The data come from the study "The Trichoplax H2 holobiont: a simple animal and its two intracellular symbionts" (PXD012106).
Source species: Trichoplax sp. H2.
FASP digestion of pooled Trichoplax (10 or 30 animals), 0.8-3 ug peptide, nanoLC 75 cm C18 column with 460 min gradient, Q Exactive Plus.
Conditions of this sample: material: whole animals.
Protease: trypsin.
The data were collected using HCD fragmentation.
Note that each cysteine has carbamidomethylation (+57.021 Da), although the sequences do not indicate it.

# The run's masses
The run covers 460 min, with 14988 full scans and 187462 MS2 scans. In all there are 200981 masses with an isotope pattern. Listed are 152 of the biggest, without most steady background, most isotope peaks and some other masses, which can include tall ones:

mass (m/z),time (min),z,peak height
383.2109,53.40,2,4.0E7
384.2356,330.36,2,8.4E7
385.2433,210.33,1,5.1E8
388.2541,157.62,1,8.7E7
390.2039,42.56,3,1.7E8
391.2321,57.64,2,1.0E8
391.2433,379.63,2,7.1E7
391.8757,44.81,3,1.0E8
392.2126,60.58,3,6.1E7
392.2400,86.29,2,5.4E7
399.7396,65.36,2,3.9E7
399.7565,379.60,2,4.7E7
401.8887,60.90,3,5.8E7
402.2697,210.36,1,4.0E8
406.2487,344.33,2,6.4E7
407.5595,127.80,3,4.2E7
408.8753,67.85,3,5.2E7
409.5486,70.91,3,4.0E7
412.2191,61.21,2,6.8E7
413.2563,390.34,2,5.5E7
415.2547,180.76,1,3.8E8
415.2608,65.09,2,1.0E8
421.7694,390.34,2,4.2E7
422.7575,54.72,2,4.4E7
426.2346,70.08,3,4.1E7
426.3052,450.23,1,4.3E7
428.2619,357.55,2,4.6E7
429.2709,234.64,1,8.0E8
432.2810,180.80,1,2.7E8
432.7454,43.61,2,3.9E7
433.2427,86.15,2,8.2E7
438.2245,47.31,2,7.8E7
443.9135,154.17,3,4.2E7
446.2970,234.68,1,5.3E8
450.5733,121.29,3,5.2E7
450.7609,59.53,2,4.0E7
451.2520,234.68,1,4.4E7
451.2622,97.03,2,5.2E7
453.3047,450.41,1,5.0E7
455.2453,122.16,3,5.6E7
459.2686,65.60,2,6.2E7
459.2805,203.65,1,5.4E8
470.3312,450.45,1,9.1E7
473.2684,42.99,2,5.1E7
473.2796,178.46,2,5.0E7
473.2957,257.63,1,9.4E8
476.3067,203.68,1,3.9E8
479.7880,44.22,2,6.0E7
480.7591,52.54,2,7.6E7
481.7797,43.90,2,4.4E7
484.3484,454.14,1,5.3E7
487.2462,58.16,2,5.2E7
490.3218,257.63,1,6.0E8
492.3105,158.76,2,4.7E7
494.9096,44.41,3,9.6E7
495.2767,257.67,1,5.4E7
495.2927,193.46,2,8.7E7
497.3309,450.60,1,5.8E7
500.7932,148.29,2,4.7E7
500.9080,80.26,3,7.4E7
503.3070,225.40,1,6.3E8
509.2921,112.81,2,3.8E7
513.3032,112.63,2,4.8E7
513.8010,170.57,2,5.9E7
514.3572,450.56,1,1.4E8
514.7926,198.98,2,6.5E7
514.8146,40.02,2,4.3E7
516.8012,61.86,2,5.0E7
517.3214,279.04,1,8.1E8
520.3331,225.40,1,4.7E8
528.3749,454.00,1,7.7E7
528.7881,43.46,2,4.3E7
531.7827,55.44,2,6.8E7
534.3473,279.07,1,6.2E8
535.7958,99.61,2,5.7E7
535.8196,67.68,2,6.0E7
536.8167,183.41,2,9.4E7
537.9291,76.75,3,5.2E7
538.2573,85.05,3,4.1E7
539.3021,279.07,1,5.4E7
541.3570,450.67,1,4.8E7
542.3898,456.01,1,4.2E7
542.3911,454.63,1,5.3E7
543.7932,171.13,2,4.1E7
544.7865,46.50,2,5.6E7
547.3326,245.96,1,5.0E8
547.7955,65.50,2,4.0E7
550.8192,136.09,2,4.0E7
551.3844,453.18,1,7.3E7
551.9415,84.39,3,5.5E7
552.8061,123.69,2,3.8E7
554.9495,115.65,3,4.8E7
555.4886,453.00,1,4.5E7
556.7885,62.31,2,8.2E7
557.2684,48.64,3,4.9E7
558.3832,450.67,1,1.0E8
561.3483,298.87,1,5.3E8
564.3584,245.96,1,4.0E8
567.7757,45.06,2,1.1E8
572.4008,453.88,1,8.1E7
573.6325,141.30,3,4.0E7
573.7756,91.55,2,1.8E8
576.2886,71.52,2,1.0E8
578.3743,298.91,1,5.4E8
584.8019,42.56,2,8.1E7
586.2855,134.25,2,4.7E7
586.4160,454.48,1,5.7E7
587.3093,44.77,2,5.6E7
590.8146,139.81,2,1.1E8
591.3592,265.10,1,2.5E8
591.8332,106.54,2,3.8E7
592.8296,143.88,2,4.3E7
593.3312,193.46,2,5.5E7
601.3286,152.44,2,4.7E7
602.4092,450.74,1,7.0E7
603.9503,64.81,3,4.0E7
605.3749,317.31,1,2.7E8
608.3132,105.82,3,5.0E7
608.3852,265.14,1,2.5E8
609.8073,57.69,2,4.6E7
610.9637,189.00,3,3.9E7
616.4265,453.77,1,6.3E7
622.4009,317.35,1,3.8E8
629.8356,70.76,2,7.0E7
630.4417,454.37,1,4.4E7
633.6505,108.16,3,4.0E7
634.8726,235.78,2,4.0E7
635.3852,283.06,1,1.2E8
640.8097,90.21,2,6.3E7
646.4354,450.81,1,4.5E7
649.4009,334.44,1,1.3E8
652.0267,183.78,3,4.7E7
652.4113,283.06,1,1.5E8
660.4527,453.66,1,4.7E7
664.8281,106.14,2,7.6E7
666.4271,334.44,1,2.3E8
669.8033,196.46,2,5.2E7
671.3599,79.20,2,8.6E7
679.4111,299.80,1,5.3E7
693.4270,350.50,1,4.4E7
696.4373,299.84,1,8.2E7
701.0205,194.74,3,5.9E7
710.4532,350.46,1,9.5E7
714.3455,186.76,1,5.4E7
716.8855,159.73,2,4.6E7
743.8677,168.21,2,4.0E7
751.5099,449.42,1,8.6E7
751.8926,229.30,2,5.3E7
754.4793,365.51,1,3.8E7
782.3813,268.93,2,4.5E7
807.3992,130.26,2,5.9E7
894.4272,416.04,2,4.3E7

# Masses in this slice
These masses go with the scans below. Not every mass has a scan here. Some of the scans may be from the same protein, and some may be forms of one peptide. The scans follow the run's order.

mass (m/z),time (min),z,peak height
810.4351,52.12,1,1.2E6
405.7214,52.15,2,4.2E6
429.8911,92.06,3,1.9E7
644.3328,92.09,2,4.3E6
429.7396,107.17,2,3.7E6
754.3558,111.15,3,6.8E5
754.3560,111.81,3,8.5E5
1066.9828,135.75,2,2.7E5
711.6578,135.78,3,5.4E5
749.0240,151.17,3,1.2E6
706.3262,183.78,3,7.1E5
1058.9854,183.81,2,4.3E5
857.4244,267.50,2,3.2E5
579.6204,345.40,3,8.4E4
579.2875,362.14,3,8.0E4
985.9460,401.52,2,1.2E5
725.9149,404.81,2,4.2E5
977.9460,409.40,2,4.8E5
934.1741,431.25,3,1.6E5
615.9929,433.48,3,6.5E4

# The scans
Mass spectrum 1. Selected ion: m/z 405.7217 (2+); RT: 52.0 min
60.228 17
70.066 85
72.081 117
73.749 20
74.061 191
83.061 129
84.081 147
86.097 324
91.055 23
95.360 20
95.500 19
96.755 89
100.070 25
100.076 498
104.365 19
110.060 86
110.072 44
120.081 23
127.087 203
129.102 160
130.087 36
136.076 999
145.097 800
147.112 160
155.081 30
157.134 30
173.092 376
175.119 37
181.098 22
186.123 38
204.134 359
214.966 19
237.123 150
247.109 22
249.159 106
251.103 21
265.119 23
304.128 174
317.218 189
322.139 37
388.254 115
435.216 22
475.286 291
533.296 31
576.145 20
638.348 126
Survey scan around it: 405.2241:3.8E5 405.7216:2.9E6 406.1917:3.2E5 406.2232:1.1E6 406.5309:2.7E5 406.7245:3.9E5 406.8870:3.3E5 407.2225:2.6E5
Potential peptides:
- ATYSAIGK [0.99]
Labelled peaks: 136.08 = imm Y | 145.10 = a2 | 173.09 = b2 | 204.13 = y2 | 86.10 = imm L/I | 475.29 = y5 | 74.06 = imm T | 317.22 = y3 | 304.13 = int YSA-18 | 147.11 = y1 | 129.10 = y1-18 | 237.12 = int TY-28 | 84.08 = imm K-17 | 638.35 = y6 | 388.25 = y4 | 186.12 = y2-18 | 322.14 = int YSA | 130.09 = y1-17 | 155.08 = b2-18 | 265.12 = int TY | 247.11 = int TY-18 | 251.10 = int YS

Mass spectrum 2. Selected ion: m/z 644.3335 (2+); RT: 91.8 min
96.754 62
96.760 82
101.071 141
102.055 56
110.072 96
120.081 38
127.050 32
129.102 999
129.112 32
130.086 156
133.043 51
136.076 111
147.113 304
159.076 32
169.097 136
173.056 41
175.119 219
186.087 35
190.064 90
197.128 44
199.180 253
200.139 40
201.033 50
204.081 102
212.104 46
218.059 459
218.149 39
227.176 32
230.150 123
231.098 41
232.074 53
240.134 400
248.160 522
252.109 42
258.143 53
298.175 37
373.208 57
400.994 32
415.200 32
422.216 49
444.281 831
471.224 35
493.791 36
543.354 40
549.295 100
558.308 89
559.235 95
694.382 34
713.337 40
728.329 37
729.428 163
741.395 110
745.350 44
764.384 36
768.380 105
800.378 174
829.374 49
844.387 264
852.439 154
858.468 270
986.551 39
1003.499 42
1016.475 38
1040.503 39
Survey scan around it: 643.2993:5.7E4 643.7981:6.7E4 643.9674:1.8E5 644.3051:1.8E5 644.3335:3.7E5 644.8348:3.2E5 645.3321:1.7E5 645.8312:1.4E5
Potential peptides:
- GDEKEWVPVTK [0.99]
Labelled peaks: 129.10 = y1-18 | 444.28 = y4 | 248.16 = y2 | 147.11 = y1 | 858.47 = y7 | 844.39 = b7 | 729.43 = y6 | 130.09 = y1-17 | 230.15 = y2-18 | 559.24 = b5 | 558.31 = y9^2 | 102.06 = imm E | 173.06 = b2 | 543.35 = y5 | 1040.50 = b9 | 298.18 = int PVT | 493.79 = y8^2 | 471.22 = b8^2 | 415.20 = int EWV

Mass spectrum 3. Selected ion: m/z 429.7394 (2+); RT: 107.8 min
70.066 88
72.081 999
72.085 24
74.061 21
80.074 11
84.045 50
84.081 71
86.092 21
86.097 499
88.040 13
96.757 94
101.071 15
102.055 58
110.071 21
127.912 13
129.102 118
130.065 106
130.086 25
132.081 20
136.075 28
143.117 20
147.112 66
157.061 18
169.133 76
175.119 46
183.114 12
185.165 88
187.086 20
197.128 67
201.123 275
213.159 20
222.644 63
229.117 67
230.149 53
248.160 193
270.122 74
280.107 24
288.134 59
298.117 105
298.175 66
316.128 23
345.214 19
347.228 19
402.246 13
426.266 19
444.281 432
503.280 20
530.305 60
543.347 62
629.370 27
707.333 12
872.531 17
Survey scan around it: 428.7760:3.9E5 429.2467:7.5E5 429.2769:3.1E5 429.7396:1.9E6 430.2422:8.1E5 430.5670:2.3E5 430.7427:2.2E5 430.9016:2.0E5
Compared with scan 2, this peptide measures about 429.19 Da lighter. Recurring here: that scan's y1, y2, y4 and y5.
Potential peptides:
- EWVPVTK [0.99]
Labelled peaks: 72.08 = imm V | 444.28 = y4 | 201.12 = int VT | 248.16 = y2 | 129.10 = y1-18 | 298.12 = b2-18 | 70.07 = imm P | 169.13 = int VP-28 | 84.08 = imm K-17 | 197.13 = int VP | 147.11 = y1 | 298.18 = int PVT | 222.64 = y4^2 | 543.35 = y5 | 288.13 = a2 | 102.06 = a1 | 230.15 = y2-18 | 84.05 = imm E-18 | 130.09 = y1-17 | 316.13 = b2 | 74.06 = imm T | 347.23 = y3 | 426.27 = y4-18 | 183.11 = int VT-18

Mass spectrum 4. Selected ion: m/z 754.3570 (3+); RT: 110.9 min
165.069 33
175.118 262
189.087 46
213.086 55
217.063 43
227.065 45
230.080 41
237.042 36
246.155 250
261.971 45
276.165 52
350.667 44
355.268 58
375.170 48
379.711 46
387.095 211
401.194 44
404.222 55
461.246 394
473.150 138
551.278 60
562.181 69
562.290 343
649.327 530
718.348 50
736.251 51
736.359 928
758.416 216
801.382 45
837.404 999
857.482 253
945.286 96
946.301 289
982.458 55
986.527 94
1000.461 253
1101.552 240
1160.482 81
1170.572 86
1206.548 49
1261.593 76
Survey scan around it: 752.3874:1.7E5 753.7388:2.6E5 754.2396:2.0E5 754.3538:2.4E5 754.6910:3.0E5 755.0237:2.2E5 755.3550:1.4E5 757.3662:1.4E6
Potential peptides:
- KLLQM(ox)AGVEDCYTSSTGQTR [0.99]
Labelled peaks: 837.40 = y8 | 736.36 = y7 | 649.33 = y6 | 461.25 = y4 | 562.29 = y5 | 175.12 = y1 | 857.48 = b8 | 1000.46 = y9 | 1101.55 = b10 | 758.42 = b7 | 986.53 = b9 | 1160.48 = y10 | 1261.59 = b11 | 551.28 = b10^2 | 355.27 = b3 | 982.46 = y9-18 | 404.22 = y3 | 276.17 = y2 | 718.35 = y7-18 | 375.17 = int M(ox)AGV | 379.71 = b7^2 | 189.09 = int TS

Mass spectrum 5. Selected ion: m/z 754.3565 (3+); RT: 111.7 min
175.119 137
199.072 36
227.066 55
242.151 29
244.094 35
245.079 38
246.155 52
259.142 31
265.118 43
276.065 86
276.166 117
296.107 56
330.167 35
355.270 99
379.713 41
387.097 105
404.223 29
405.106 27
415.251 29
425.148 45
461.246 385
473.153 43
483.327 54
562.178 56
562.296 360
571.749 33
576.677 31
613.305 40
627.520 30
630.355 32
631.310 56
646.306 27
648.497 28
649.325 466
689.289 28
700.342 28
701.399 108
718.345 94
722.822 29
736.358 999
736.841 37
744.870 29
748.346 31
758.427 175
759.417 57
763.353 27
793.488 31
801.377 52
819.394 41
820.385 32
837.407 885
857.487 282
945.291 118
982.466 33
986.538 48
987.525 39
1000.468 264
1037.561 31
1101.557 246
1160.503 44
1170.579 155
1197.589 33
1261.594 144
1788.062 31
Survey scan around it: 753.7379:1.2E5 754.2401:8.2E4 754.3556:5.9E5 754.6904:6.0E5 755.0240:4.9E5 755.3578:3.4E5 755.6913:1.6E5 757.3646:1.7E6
The same precursor as scan 4. Recurring here: scan 4's y3, y4, y5, y6, y7, y8, y9 and y10.
Potential peptides:
- KLLQM(ox)AGVEDCYTSSTGQTR [0.99]
Labelled peaks: 736.36 = y7 | 837.41 = y8 | 649.33 = y6 | 461.25 = y4 | 562.30 = y5 | 857.49 = b8 | 1000.47 = y9 | 1101.56 = b10 | 758.43 = b7 | 1261.59 = b11 | 175.12 = y1 | 276.17 = y2 | 701.40 = b6 | 387.10 = int EDC-18 | 355.27 = b3 | 718.35 = y7-18 | 276.07 = int DC | 227.07 = int ED-18 | 483.33 = b4 | 986.54 = b9 | 425.15 = int CYT | 1160.50 = y10 | 265.12 = int YT | 819.39 = y8-18 | 379.71 = b7^2 | 245.08 = int ED | 1197.59 = b11-64 | 982.47 = y9-18 | 571.75 = y10-18^2 | 630.36 = b5 | 820.39 = y8-17 | 748.35 = precursor-18^3 | 259.14 = y2-17 | 793.49 = b8-64 | 1037.56 = b10-64 | 404.22 = y3 | 242.15 = int LQ | 405.11 = int EDC | 763.35 = b13^2

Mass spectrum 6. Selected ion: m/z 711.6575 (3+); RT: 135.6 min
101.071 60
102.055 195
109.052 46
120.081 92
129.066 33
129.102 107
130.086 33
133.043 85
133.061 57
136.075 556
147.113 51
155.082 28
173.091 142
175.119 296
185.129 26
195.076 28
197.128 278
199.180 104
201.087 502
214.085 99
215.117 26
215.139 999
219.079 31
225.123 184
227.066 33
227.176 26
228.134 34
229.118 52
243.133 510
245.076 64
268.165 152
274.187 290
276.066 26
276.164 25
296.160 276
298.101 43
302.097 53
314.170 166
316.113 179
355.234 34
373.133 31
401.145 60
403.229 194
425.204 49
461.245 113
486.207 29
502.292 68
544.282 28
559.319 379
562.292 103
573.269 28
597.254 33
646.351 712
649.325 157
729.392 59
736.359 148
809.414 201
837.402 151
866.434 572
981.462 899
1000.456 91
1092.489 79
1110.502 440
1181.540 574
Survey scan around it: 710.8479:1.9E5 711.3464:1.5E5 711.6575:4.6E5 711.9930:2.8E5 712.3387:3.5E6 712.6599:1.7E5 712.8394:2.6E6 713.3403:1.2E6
Against scan 5, the neutral mass is about 128.10 Da lighter. Recurring here: that scan's y1, y2, y4, y5, y6, y7, y8 and y9. Shifted by that mass: scan 5's b3 to 227.18 (b2 here), b4 to 355.23 (b3 here), b8 to 729.39 (b7 here).
Potential peptides:
- LLQM(ox)AGVEDCYTSSTGQTR [0.99]
Labelled peaks: 136.08 = imm Y | 175.12 = y1 | 102.06 = imm E | 649.33 = y6 | 837.40 = y8 | 736.36 = y7 | 461.25 = y4 | 199.18 = a2 | 562.29 = y5 | 1000.46 = y9 | 133.04 = imm C(cam) | 101.07 = imm Q | 729.39 = b7 | 355.23 = b3 | 544.28 = y5-18 | 227.18 = b2 | 276.16 = y2
Likely also present: ELAEDGYSGVEVR (2+), giving 243.13 = b2 | 274.19 = y2 | 314.17 = b3 | 403.23 = y3 | 559.32 = y5 | 646.35 = y6 | 809.41 = y7 | 866.43 = y8 | 981.46 = y9 | 1110.50 = y10 | 1181.54 = y11

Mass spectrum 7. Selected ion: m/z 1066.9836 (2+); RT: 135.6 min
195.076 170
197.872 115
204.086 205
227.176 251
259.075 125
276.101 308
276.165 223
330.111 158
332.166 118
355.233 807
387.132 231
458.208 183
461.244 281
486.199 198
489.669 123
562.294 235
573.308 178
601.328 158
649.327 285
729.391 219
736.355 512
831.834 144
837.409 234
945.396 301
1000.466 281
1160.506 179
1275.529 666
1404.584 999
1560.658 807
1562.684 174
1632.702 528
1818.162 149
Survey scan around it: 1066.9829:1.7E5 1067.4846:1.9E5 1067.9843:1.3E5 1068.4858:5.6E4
Same neutral mass as scan 6, in a different charge state and at about the same time. The peaks in common include scan 6's b7, y2, y4, y5, y6, y7, y8 and y9.
Potential peptides:
- LLQM(ox)AGVEDCYTSSTGQTR [0.99]
Labelled peaks: 1404.58 = y12 | 355.23 = b3 | 1560.66 = y14 | 1275.53 = y11 | 736.36 = y7 | 276.10 = int QM(ox) | 945.40 = y17-17^2 | 649.33 = y6 | 461.24 = y4 | 1000.47 = y9 | 227.18 = b2 | 562.29 = y5 | 837.41 = y8 | 276.17 = y2 | 729.39 = b7 | 1160.51 = y10 | 573.31 = b5

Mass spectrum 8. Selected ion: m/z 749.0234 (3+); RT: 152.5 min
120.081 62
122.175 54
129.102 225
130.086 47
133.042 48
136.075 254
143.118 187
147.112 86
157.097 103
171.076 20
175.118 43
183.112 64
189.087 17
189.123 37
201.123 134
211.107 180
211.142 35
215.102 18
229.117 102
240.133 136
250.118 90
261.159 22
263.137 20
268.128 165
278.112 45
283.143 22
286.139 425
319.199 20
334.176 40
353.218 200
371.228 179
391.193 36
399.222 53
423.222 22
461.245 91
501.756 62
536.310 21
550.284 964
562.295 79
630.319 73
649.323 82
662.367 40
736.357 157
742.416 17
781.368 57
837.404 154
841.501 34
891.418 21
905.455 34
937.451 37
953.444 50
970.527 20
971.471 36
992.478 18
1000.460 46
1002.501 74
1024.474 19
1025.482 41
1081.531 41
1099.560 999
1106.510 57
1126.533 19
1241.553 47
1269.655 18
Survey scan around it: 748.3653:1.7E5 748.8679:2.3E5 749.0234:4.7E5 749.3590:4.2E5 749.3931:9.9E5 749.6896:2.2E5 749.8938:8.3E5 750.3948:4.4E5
Compared with scan 5, the neutral mass is about 16.00 Da lighter. The peaks in common include that scan's y1, y4, y5, y6, y7, y8 and y9. Moved by the same mass: that scan's b7 to 742.42, b8 to 841.50, b9 to 970.53.
Potential peptides:
- KLLQMAGVEDCYTSSTGQTR [0.90]
Labelled peaks: 136.08 = imm Y | 736.36 = y7 | 837.40 = y8 | 461.25 = y4 | 649.32 = y6 | 562.30 = y5 | 133.04 = imm C(cam) | 1000.46 = y9 | 175.12 = y1 | 841.50 = b8 | 970.53 = b9 | 742.42 = b7

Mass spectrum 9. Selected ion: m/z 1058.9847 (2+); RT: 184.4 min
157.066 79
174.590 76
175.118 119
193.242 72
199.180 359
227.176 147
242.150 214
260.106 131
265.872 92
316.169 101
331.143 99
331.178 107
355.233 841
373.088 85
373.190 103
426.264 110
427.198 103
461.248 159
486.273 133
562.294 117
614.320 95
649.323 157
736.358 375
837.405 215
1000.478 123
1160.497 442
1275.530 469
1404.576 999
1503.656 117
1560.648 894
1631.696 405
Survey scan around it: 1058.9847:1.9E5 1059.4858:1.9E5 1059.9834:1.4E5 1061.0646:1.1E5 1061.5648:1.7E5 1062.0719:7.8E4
Relative to scan 6, the neutral mass is about 16.00 Da lighter. The peaks in common include that scan's b3, y1, y4, y5, y6, y7, y8 and y9.
Potential peptides:
- LLQMAGVEDCYTSSTGQTR [0.99]
Labelled peaks: 1404.58 = y12 | 1560.65 = y14 | 355.23 = b3 | 1275.53 = y11 | 1160.50 = y10 | 1631.70 = y15 | 736.36 = y7 | 199.18 = a2 | 837.41 = y8 | 242.15 = int LQ | 461.25 = y4 | 649.32 = y6 | 227.18 = b2 | 486.27 = b4 | 260.11 = int QM | 1000.48 = y9 | 175.12 = y1 | 562.29 = y5 | 1503.66 = y13 | 373.19 = int LQM | 331.14 = int QMA

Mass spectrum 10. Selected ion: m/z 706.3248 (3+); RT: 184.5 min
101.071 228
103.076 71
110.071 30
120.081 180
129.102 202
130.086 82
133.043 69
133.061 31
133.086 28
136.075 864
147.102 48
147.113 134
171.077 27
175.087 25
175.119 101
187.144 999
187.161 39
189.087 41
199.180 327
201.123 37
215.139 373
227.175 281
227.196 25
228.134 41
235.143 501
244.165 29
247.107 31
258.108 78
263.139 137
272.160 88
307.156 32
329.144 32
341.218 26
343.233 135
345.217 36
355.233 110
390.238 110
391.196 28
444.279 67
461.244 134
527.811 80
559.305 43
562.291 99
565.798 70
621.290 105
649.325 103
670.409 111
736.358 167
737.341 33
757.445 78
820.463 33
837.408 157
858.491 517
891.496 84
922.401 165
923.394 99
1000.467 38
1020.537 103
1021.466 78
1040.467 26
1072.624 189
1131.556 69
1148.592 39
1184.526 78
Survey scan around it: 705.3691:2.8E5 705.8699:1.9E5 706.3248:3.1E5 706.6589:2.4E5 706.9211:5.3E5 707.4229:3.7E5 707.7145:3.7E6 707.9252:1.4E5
The same neutral mass as scan 9, at another charge and at about the same time. The peaks in common include that scan's b3, y1, y4, y5, y6, y7, y8 and y9.
Potential peptides:
- LLQMAGVEDCYTSSTGQTR [0.99]
Labelled peaks: 136.08 = imm Y | 199.18 = a2 | 227.18 = b2 | 101.07 = imm Q | 736.36 = y7 | 837.41 = y8 | 461.24 = y4 | 355.23 = b3 | 649.33 = y6 | 175.12 = y1 | 562.29 = y5 | 133.04 = imm C(cam) | 228.13 = int AGV | 1000.47 = y9
Likely also present: YVQEAFIDTPVK (2+), giving 147.11 = y1 | 263.14 = b2 | 343.23 = y3 | 391.20 = b3 | 444.28 = y4 | 559.31 = y5

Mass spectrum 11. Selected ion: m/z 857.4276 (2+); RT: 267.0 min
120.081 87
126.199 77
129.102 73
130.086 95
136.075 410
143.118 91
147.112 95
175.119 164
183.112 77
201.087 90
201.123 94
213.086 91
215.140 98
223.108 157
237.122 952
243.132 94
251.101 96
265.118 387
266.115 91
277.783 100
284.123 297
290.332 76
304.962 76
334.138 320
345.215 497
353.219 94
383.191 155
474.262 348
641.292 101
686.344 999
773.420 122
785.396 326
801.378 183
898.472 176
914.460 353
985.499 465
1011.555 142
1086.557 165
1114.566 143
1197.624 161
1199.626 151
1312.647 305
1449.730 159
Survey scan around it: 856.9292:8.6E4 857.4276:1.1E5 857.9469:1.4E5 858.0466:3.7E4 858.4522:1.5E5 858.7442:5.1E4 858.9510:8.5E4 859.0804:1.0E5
Potential peptides:
- TYSYLTPDLWEPTK [0.90]
Labelled peaks: 237.12 = a2 | 345.22 = y3 | 985.50 = y8 | 136.08 = imm Y | 265.12 = b2 | 474.26 = y4 | 334.14 = b3-18 | 1086.56 = y9 | 1449.73 = y12 | 223.11 = int YS-28 | 1199.63 = y10 | 773.42 = y6 | 641.29 = int PDLWE | 215.14 = int LT | 251.10 = int YS | 147.11 = y1 | 130.09 = y1-17 | 213.09 = int PD | 129.10 = y1-18

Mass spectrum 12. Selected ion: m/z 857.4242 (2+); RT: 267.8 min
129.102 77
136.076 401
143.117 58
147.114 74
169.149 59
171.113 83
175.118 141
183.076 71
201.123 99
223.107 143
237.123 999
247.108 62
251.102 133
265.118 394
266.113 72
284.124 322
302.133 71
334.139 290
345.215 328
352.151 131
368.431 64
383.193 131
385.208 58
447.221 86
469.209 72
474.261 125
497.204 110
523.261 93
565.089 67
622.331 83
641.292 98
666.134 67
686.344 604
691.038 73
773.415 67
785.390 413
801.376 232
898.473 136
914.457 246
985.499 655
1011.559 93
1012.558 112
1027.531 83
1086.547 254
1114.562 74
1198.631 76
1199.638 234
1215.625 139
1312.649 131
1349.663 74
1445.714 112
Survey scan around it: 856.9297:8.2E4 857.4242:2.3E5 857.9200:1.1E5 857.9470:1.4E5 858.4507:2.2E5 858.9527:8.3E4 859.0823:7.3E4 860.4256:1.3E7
The same precursor as scan 11. The peaks in common include scan 11's b2, y1, y3, y4, y6, y8, y9 and y10.
Potential peptides:
- TYSYLTPDLWEPTK [0.99]
Labelled peaks: 237.12 = a2 | 985.50 = y8 | 136.08 = imm Y | 265.12 = b2 | 345.22 = y3 | 334.14 = b3-18 | 1086.55 = y9 | 1199.64 = y10 | 223.11 = int YS-28 | 251.10 = int YS | 352.15 = b3 | 474.26 = y4 | 497.20 = b4-18 | 641.29 = int PDLWE | 129.10 = y1-18 | 147.11 = y1 | 773.42 = y6 | 247.11 = b2-18

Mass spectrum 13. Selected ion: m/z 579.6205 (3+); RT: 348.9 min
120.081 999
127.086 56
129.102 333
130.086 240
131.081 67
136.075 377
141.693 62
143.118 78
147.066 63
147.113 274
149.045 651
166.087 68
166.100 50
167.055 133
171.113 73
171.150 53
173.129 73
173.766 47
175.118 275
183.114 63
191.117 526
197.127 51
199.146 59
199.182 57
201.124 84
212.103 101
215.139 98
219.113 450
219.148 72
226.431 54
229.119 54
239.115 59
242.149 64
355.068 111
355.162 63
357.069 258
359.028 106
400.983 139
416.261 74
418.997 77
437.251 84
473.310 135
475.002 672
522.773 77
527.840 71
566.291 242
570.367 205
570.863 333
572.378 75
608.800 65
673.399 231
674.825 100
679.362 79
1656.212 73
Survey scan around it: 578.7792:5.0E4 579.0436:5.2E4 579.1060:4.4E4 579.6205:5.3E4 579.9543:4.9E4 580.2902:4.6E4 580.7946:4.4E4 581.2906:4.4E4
Potential peptides:
- AFVAMGDYDGHVGLGVK isolated at M+1 [0.90]
Labelled peaks: 120.08 = imm F | 191.12 = a2 | 219.11 = b2 | 136.08 = imm Y | 129.10 = y1-18 | 147.11 = y1 | 130.09 = y1-17 | 473.31 = y5 | 522.77 = y10^2 | 572.38 = y6 | 608.80 = y12^2

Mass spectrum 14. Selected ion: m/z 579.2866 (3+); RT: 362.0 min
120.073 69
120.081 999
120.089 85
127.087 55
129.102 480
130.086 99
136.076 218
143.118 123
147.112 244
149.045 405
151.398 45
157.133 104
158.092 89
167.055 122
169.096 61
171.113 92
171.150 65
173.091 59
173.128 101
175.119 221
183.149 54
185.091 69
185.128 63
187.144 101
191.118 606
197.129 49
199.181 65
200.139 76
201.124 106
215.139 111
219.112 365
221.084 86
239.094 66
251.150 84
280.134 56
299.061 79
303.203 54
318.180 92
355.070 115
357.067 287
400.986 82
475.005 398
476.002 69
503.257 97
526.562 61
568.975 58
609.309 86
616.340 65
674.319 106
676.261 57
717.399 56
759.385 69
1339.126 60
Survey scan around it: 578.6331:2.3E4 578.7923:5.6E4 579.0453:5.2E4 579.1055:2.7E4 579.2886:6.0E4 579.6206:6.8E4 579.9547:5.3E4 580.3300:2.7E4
Potential peptides:
- AFVAMGDYDGHVGLGVK [0.75]
- something else [0.25]
Labelled peaks: 120.08 = imm F | 191.12 = a2 | 129.10 = y1-18 | 219.11 = b2 | 147.11 = y1 | 136.08 = imm Y | 674.32 = y13^2 | 130.09 = y1-17 | 318.18 = b3 | 303.20 = y3

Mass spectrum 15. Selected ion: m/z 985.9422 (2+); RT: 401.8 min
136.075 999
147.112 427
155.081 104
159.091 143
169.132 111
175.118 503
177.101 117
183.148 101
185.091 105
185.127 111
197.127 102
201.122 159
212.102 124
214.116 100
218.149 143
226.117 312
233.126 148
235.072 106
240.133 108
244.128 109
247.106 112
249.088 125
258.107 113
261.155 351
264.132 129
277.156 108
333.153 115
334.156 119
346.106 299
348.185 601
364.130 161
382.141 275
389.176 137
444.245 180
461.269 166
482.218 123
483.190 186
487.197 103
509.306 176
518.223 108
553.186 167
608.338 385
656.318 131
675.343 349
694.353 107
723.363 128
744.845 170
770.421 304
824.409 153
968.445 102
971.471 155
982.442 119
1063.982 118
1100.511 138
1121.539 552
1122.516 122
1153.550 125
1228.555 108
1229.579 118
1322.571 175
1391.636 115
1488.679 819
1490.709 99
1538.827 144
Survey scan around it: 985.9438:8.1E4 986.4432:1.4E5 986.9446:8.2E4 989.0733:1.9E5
Potential peptides:
- FSM(ox)TPYQEFTDFLSNK [0.99]
Labelled peaks: 136.08 = imm Y | 1488.68 = y12 | 348.19 = y3 | 147.11 = y1 | 608.34 = y5 | 261.16 = y2 | 382.14 = b3 | 483.19 = b4 | 444.25 = y4-17 | 744.85 = y12^2 | 461.27 = y4 | 364.13 = b3-18 | 201.12 = int LS | 971.47 = y8 | 824.41 = y7 | 1100.51 = y9 | 723.36 = y6 | 249.09 = int M(ox)T | 1391.64 = y11 | 258.11 = int QE | 244.13 = y2-17 | 518.22 = int PYQE | 235.07 = int SM(ox)

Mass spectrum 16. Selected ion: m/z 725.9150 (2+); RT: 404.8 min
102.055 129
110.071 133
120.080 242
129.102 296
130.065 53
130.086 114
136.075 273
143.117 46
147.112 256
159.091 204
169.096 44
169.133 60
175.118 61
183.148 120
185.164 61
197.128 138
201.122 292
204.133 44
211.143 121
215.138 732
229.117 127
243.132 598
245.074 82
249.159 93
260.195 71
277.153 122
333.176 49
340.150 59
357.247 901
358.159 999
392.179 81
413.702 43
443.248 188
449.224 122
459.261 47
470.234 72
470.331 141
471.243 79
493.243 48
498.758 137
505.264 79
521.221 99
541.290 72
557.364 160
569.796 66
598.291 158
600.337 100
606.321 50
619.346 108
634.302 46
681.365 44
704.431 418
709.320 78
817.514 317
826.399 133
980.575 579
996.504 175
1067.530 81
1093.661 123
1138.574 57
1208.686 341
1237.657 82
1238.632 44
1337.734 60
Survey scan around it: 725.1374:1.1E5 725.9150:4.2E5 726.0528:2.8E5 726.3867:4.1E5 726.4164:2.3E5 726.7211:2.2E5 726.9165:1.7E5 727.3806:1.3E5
Potential peptides:
- LEDIYLFSLPIK [0.99]
Labelled peaks: 358.16 = b3 | 357.25 = y3 | 215.14 = a2 | 243.13 = b2 | 980.58 = y8 | 704.43 = y6 | 1208.69 = y10 | 817.51 = y7 | 129.10 = y1-18 | 201.12 = int SL | 136.08 = imm Y | 147.11 = y1 | 120.08 = imm F | 443.25 = a4 | 557.36 = y5 | 470.33 = y4 | 102.06 = imm E | 229.12 = int DI | 1093.66 = y9 | 277.15 = int IY | 211.14 = int LP | 183.15 = int LP-28 | 130.09 = y1-17 | 521.22 = int EDIY | 249.16 = int IY-28 | 245.07 = int ED | 392.18 = int DIY | 471.24 = b4 | 505.26 = int DIYL | 260.20 = y2 | 1337.73 = y11 | 340.15 = b3-18 | 634.30 = b5

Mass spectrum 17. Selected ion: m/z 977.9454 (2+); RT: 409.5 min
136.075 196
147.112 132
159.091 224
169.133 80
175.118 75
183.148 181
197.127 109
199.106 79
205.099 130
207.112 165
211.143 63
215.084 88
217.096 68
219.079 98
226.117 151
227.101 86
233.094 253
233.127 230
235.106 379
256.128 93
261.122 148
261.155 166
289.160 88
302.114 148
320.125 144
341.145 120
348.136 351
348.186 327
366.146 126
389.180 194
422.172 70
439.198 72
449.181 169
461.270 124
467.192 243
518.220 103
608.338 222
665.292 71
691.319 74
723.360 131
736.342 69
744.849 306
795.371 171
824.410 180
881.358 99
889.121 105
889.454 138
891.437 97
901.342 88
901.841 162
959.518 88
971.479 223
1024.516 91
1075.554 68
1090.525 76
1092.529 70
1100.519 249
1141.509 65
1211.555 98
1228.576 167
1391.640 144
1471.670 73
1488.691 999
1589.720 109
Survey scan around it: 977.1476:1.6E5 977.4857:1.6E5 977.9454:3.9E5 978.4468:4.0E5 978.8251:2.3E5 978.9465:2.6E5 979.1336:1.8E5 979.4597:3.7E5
Compared with scan 15, the neutral mass is about 15.99 Da lighter. Shared peaks include that scan's y5, y6, y7, y8, y9, y11, y12 and y12^2. Shifted by that mass: that scan's b3 to 366.15, b4 to 467.19.
Potential peptides:
- FSMTPYQEFTDFLSNK [0.99]
Labelled peaks: 1488.69 = y12 | 235.11 = b2 | 348.14 = b3-18 | 348.19 = y3 | 744.85 = y12^2 | 233.09 = int MT | 1100.52 = y9 | 467.19 = b4 | 233.13 = int PY-28 | 971.48 = y8 | 608.34 = y5 | 136.08 = imm Y | 389.18 = int PYQ | 824.41 = y7 | 795.37 = y13^2 | 449.18 = b4-18 | 1228.58 = y10 | 261.16 = y2 | 207.11 = a2 | 261.12 = int PY | 302.11 = int SMT-18 | 320.13 = int SMT | 1391.64 = y11 | 147.11 = y1 | 723.36 = y6 | 205.10 = int MT-28 | 366.15 = b3 | 461.27 = y4 | 518.22 = int PYQE | 1211.56 = y10-17 | 219.08 = int SM | 215.08 = int MT-18 | 199.11 = int TP | 1471.67 = y12-17 | 439.20 = a4 | 665.29 = int PYQEF | 736.34 = y12-17^2 | 217.10 = b2-18

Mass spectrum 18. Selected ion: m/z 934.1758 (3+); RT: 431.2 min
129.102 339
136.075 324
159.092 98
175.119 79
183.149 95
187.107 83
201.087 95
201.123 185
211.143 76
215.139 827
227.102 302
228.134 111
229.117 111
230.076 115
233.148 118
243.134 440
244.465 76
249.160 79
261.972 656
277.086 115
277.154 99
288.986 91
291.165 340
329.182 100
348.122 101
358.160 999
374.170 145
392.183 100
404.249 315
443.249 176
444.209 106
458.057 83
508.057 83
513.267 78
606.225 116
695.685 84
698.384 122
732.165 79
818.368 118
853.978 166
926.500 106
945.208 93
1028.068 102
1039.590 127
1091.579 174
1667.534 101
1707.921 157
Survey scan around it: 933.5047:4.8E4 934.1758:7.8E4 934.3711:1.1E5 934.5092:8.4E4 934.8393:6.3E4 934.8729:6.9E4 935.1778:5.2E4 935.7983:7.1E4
Potential peptides:
- LEDIYLFSLPIKEAEIIDFFLGSK [0.90]
Labelled peaks: 358.16 = b3 | 215.14 = a2 | 243.13 = b2 | 291.17 = y3 | 129.10 = y1-18 | 136.08 = imm Y | 404.25 = y4 | 201.12 = int SL | 853.98 = y15^2 | 1039.59 = y9 | 698.38 = y6 | 229.12 = int DI | 926.50 = y8 | 392.18 = int DIY | 329.18 = int KEA | 277.15 = int IY | 201.09 = int EA | 183.15 = int LP-28 | 249.16 = int IY-28 | 211.14 = int LP

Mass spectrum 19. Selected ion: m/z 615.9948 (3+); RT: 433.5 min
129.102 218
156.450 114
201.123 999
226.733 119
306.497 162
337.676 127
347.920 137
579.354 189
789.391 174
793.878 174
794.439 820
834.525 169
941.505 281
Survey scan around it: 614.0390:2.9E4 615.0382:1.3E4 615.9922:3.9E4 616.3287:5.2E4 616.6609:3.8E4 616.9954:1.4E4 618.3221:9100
Potential peptides: no reliable match

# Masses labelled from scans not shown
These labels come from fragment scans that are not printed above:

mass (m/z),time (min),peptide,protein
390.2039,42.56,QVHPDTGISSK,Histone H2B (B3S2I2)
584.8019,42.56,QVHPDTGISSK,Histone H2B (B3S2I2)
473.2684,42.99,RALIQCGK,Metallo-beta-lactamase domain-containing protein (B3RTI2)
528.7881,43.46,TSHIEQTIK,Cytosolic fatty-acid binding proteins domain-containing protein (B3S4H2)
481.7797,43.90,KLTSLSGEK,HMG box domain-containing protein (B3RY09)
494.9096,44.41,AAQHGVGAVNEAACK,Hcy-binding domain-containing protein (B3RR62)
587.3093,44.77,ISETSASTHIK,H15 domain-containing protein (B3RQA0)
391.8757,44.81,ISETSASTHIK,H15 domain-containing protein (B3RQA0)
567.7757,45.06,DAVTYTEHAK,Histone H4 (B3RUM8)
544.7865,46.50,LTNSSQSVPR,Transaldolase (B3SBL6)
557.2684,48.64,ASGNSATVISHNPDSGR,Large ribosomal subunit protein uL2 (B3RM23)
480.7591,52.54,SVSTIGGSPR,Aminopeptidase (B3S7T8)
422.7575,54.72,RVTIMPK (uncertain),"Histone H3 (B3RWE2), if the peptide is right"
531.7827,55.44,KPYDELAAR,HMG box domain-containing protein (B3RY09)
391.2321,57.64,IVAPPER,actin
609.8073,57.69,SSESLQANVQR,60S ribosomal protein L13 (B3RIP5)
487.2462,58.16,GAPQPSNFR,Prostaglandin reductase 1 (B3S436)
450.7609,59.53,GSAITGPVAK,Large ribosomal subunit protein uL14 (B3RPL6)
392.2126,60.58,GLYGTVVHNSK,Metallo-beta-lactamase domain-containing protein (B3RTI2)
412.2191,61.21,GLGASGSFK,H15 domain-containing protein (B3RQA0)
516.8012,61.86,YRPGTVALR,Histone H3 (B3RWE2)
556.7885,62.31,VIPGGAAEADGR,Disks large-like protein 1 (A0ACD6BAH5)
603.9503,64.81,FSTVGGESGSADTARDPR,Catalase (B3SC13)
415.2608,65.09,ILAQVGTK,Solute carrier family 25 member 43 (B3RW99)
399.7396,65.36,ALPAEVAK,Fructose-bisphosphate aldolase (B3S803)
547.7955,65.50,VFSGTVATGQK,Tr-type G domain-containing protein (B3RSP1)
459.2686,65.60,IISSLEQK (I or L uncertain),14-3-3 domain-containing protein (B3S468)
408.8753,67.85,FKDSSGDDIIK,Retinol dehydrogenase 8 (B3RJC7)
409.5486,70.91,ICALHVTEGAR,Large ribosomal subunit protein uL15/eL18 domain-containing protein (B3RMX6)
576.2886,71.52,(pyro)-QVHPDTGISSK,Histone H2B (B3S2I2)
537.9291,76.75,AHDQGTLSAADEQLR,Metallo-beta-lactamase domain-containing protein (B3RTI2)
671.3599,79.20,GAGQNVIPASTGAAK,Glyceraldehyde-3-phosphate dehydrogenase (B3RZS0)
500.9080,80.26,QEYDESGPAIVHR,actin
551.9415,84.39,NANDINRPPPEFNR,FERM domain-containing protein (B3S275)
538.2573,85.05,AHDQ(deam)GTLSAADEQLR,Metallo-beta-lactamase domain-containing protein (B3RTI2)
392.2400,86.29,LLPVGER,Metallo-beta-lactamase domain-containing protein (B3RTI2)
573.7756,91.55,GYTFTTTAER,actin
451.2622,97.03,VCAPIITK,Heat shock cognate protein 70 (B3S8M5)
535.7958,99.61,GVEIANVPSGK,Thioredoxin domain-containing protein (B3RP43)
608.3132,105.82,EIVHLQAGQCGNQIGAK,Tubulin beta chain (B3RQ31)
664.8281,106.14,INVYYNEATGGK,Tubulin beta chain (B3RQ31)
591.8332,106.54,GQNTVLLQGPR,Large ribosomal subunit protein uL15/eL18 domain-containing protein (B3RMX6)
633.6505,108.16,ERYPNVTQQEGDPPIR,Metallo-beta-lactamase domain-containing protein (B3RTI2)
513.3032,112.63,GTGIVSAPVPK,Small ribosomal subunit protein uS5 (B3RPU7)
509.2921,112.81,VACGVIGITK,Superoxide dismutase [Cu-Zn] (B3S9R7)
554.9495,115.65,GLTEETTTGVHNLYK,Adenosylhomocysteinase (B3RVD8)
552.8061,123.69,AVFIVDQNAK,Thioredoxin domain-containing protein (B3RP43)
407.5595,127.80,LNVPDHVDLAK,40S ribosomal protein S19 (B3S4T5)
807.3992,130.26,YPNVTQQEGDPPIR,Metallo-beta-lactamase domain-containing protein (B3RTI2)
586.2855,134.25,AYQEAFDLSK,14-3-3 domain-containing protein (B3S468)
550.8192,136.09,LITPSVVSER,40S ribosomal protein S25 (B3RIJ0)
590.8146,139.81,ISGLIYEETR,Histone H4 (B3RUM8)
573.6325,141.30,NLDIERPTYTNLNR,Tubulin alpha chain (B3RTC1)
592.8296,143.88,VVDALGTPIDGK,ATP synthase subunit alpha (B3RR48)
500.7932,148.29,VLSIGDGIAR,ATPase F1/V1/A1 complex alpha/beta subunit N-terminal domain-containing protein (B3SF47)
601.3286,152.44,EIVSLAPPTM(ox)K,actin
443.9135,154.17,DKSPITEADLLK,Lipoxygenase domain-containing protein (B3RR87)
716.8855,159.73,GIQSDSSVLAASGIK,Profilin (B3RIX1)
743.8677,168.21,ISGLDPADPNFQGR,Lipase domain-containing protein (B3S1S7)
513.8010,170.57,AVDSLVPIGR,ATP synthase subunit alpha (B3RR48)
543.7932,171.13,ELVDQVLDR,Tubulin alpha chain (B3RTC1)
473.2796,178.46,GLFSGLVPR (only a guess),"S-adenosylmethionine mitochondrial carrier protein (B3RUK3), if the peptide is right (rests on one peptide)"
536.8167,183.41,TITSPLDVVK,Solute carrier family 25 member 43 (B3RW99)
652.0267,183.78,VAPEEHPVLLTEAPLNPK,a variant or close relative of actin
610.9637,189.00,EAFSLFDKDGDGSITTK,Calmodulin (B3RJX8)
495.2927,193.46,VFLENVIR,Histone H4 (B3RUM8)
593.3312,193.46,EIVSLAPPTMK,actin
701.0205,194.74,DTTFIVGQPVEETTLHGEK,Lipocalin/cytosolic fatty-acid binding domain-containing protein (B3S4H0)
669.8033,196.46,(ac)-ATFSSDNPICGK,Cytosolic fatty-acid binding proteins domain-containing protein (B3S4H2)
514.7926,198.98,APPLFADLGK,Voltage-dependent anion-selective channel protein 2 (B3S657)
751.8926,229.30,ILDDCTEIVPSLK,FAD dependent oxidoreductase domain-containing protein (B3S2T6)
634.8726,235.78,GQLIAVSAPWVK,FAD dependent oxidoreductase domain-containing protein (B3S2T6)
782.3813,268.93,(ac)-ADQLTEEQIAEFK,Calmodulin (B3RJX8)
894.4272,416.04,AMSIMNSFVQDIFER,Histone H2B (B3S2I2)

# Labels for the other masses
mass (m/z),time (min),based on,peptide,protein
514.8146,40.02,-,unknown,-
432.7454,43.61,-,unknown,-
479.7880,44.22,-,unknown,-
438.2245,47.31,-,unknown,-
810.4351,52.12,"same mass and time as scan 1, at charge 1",ATYSAIGK,Small ribosomal subunit protein uS5 (B3RPU7)
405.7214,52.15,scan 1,ATYSAIGK,Small ribosomal subunit protein uS5 (B3RPU7)
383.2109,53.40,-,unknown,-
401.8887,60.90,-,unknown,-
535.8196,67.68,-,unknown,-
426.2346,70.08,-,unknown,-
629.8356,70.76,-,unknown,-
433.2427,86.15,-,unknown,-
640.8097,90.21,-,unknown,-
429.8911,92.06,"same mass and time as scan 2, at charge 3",GDEKEWVPVTK,Small ribosomal subunit protein uS5 (B3RPU7)
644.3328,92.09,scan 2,GDEKEWVPVTK,Small ribosomal subunit protein uS5 (B3RPU7)
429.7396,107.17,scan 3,EWVPVTK,Small ribosomal subunit protein uS5 (B3RPU7)
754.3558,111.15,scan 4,KLLQM(ox)AGVEDCYTSSTGQTR,Small ribosomal subunit protein uS5 (B3RPU7)
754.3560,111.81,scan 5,KLLQM(ox)AGVEDCYTSSTGQTR,Small ribosomal subunit protein uS5 (B3RPU7)
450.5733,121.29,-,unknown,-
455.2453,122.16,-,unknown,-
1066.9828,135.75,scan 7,LLQM(ox)AGVEDCYTSSTGQTR,Small ribosomal subunit protein uS5 (B3RPU7)
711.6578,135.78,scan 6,LLQM(ox)AGVEDCYTSSTGQTR,Small ribosomal subunit protein uS5 (B3RPU7)
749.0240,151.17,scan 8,KLLQMAGVEDCYTSSTGQTR,Small ribosomal subunit protein uS5 (B3RPU7)
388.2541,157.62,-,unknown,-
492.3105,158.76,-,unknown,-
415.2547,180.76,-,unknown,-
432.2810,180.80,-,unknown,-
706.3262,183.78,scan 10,LLQMAGVEDCYTSSTGQTR,Small ribosomal subunit protein uS5 (B3RPU7)
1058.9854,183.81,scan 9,LLQMAGVEDCYTSSTGQTR,Small ribosomal subunit protein uS5 (B3RPU7)
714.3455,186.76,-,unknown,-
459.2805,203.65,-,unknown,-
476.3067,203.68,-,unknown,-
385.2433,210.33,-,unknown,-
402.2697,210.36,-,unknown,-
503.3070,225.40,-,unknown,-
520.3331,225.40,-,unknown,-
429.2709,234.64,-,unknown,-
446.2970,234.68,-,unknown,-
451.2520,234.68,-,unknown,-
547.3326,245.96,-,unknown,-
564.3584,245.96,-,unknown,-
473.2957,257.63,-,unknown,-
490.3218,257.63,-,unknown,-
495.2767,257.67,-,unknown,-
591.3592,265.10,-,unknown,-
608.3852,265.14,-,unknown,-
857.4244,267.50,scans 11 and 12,TYSYLTPDLWEPTK,Small ribosomal subunit protein uS5 (B3RPU7)
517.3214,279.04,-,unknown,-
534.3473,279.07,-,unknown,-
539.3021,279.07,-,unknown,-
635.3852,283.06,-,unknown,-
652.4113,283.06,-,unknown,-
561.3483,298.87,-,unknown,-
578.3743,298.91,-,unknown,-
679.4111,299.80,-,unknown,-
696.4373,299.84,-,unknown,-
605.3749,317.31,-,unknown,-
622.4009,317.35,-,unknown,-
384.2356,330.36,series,"probably an ethoxylated polymer, in a series with steps of C2H4O",-
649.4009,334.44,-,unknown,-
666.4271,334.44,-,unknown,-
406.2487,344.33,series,"probably an ethoxylated polymer, in a series with steps of C2H4O",-
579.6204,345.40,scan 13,AFVAMGDYDGHVGLGVK isolated at M+1,Small ribosomal subunit protein uS5 (B3RPU7)
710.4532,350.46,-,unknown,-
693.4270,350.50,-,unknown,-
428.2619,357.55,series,"probably an ethoxylated polymer, in a series with steps of C2H4O",-
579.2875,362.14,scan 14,AFVAMGDYDGHVGLGVK (uncertain),"Small ribosomal subunit protein uS5 (B3RPU7), if the peptide is right"
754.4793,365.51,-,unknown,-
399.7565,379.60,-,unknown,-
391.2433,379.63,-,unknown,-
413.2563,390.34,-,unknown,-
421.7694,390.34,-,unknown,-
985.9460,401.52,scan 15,FSM(ox)TPYQEFTDFLSNK,Small ribosomal subunit protein uS5 (B3RPU7)
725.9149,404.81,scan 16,LEDIYLFSLPIK,Small ribosomal subunit protein uS5 (B3RPU7)
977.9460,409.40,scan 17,FSMTPYQEFTDFLSNK,Small ribosomal subunit protein uS5 (B3RPU7)
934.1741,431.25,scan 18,LEDIYLFSLPIKEAEIIDFFLGSK,Small ribosomal subunit protein uS5 (B3RPU7)
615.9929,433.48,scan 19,unknown,-
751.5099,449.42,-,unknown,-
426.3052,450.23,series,"probably an ethoxylated polymer, in a series with steps of C2H4O",-
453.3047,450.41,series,"probably an ethoxylated polymer, in a series with steps of C2H4O",-
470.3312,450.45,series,"probably an ethoxylated polymer, in a series with steps of C2H4O",-
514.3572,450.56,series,"probably an ethoxylated polymer, in a series with steps of C2H4O",-
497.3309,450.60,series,"probably an ethoxylated polymer, in a series with steps of C2H4O",-
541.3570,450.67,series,"probably an ethoxylated polymer, in a series with steps of C2H4O",-
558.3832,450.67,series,"probably an ethoxylated polymer, in a series with steps of C2H4O",-
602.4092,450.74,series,"probably an ethoxylated polymer, in a series with steps of C2H4O",-
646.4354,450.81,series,"probably an ethoxylated polymer, in a series with steps of C2H4O",-
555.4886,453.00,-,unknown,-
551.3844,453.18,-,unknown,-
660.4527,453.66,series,"probably an ethoxylated polymer, in a series with steps of C2H4O",-
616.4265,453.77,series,"probably an ethoxylated polymer, in a series with steps of C2H4O",-
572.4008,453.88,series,"probably an ethoxylated polymer, in a series with steps of C2H4O",-
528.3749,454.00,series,"probably an ethoxylated polymer, in a series with steps of C2H4O",-
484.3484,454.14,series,"probably an ethoxylated polymer, in a series with steps of C2H4O",-
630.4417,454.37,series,"probably an ethoxylated polymer, in a series with steps of C2H4O",-
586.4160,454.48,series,"probably an ethoxylated polymer, in a series with steps of C2H4O",-
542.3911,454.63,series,"probably an ethoxylated polymer, in a series with steps of C2H4O",-
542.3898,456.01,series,"probably an ethoxylated polymer, in a series with steps of C2H4O",-

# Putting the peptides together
- Scans 1, 2, 3, 4, 5, 6, 7, 8, 9, 10, 11, 12, 13, 15, 16, 17 and 18: 10 peptides of Small ribosomal subunit protein uS5 (TRIADDRAFT_37229, B3RPU7, Trichoplax adhaerens). These scans cover residues 44-54, 67-90, 115-131, 201-220 and 228-265 of its 277 residues. Scan 14 may belong here too.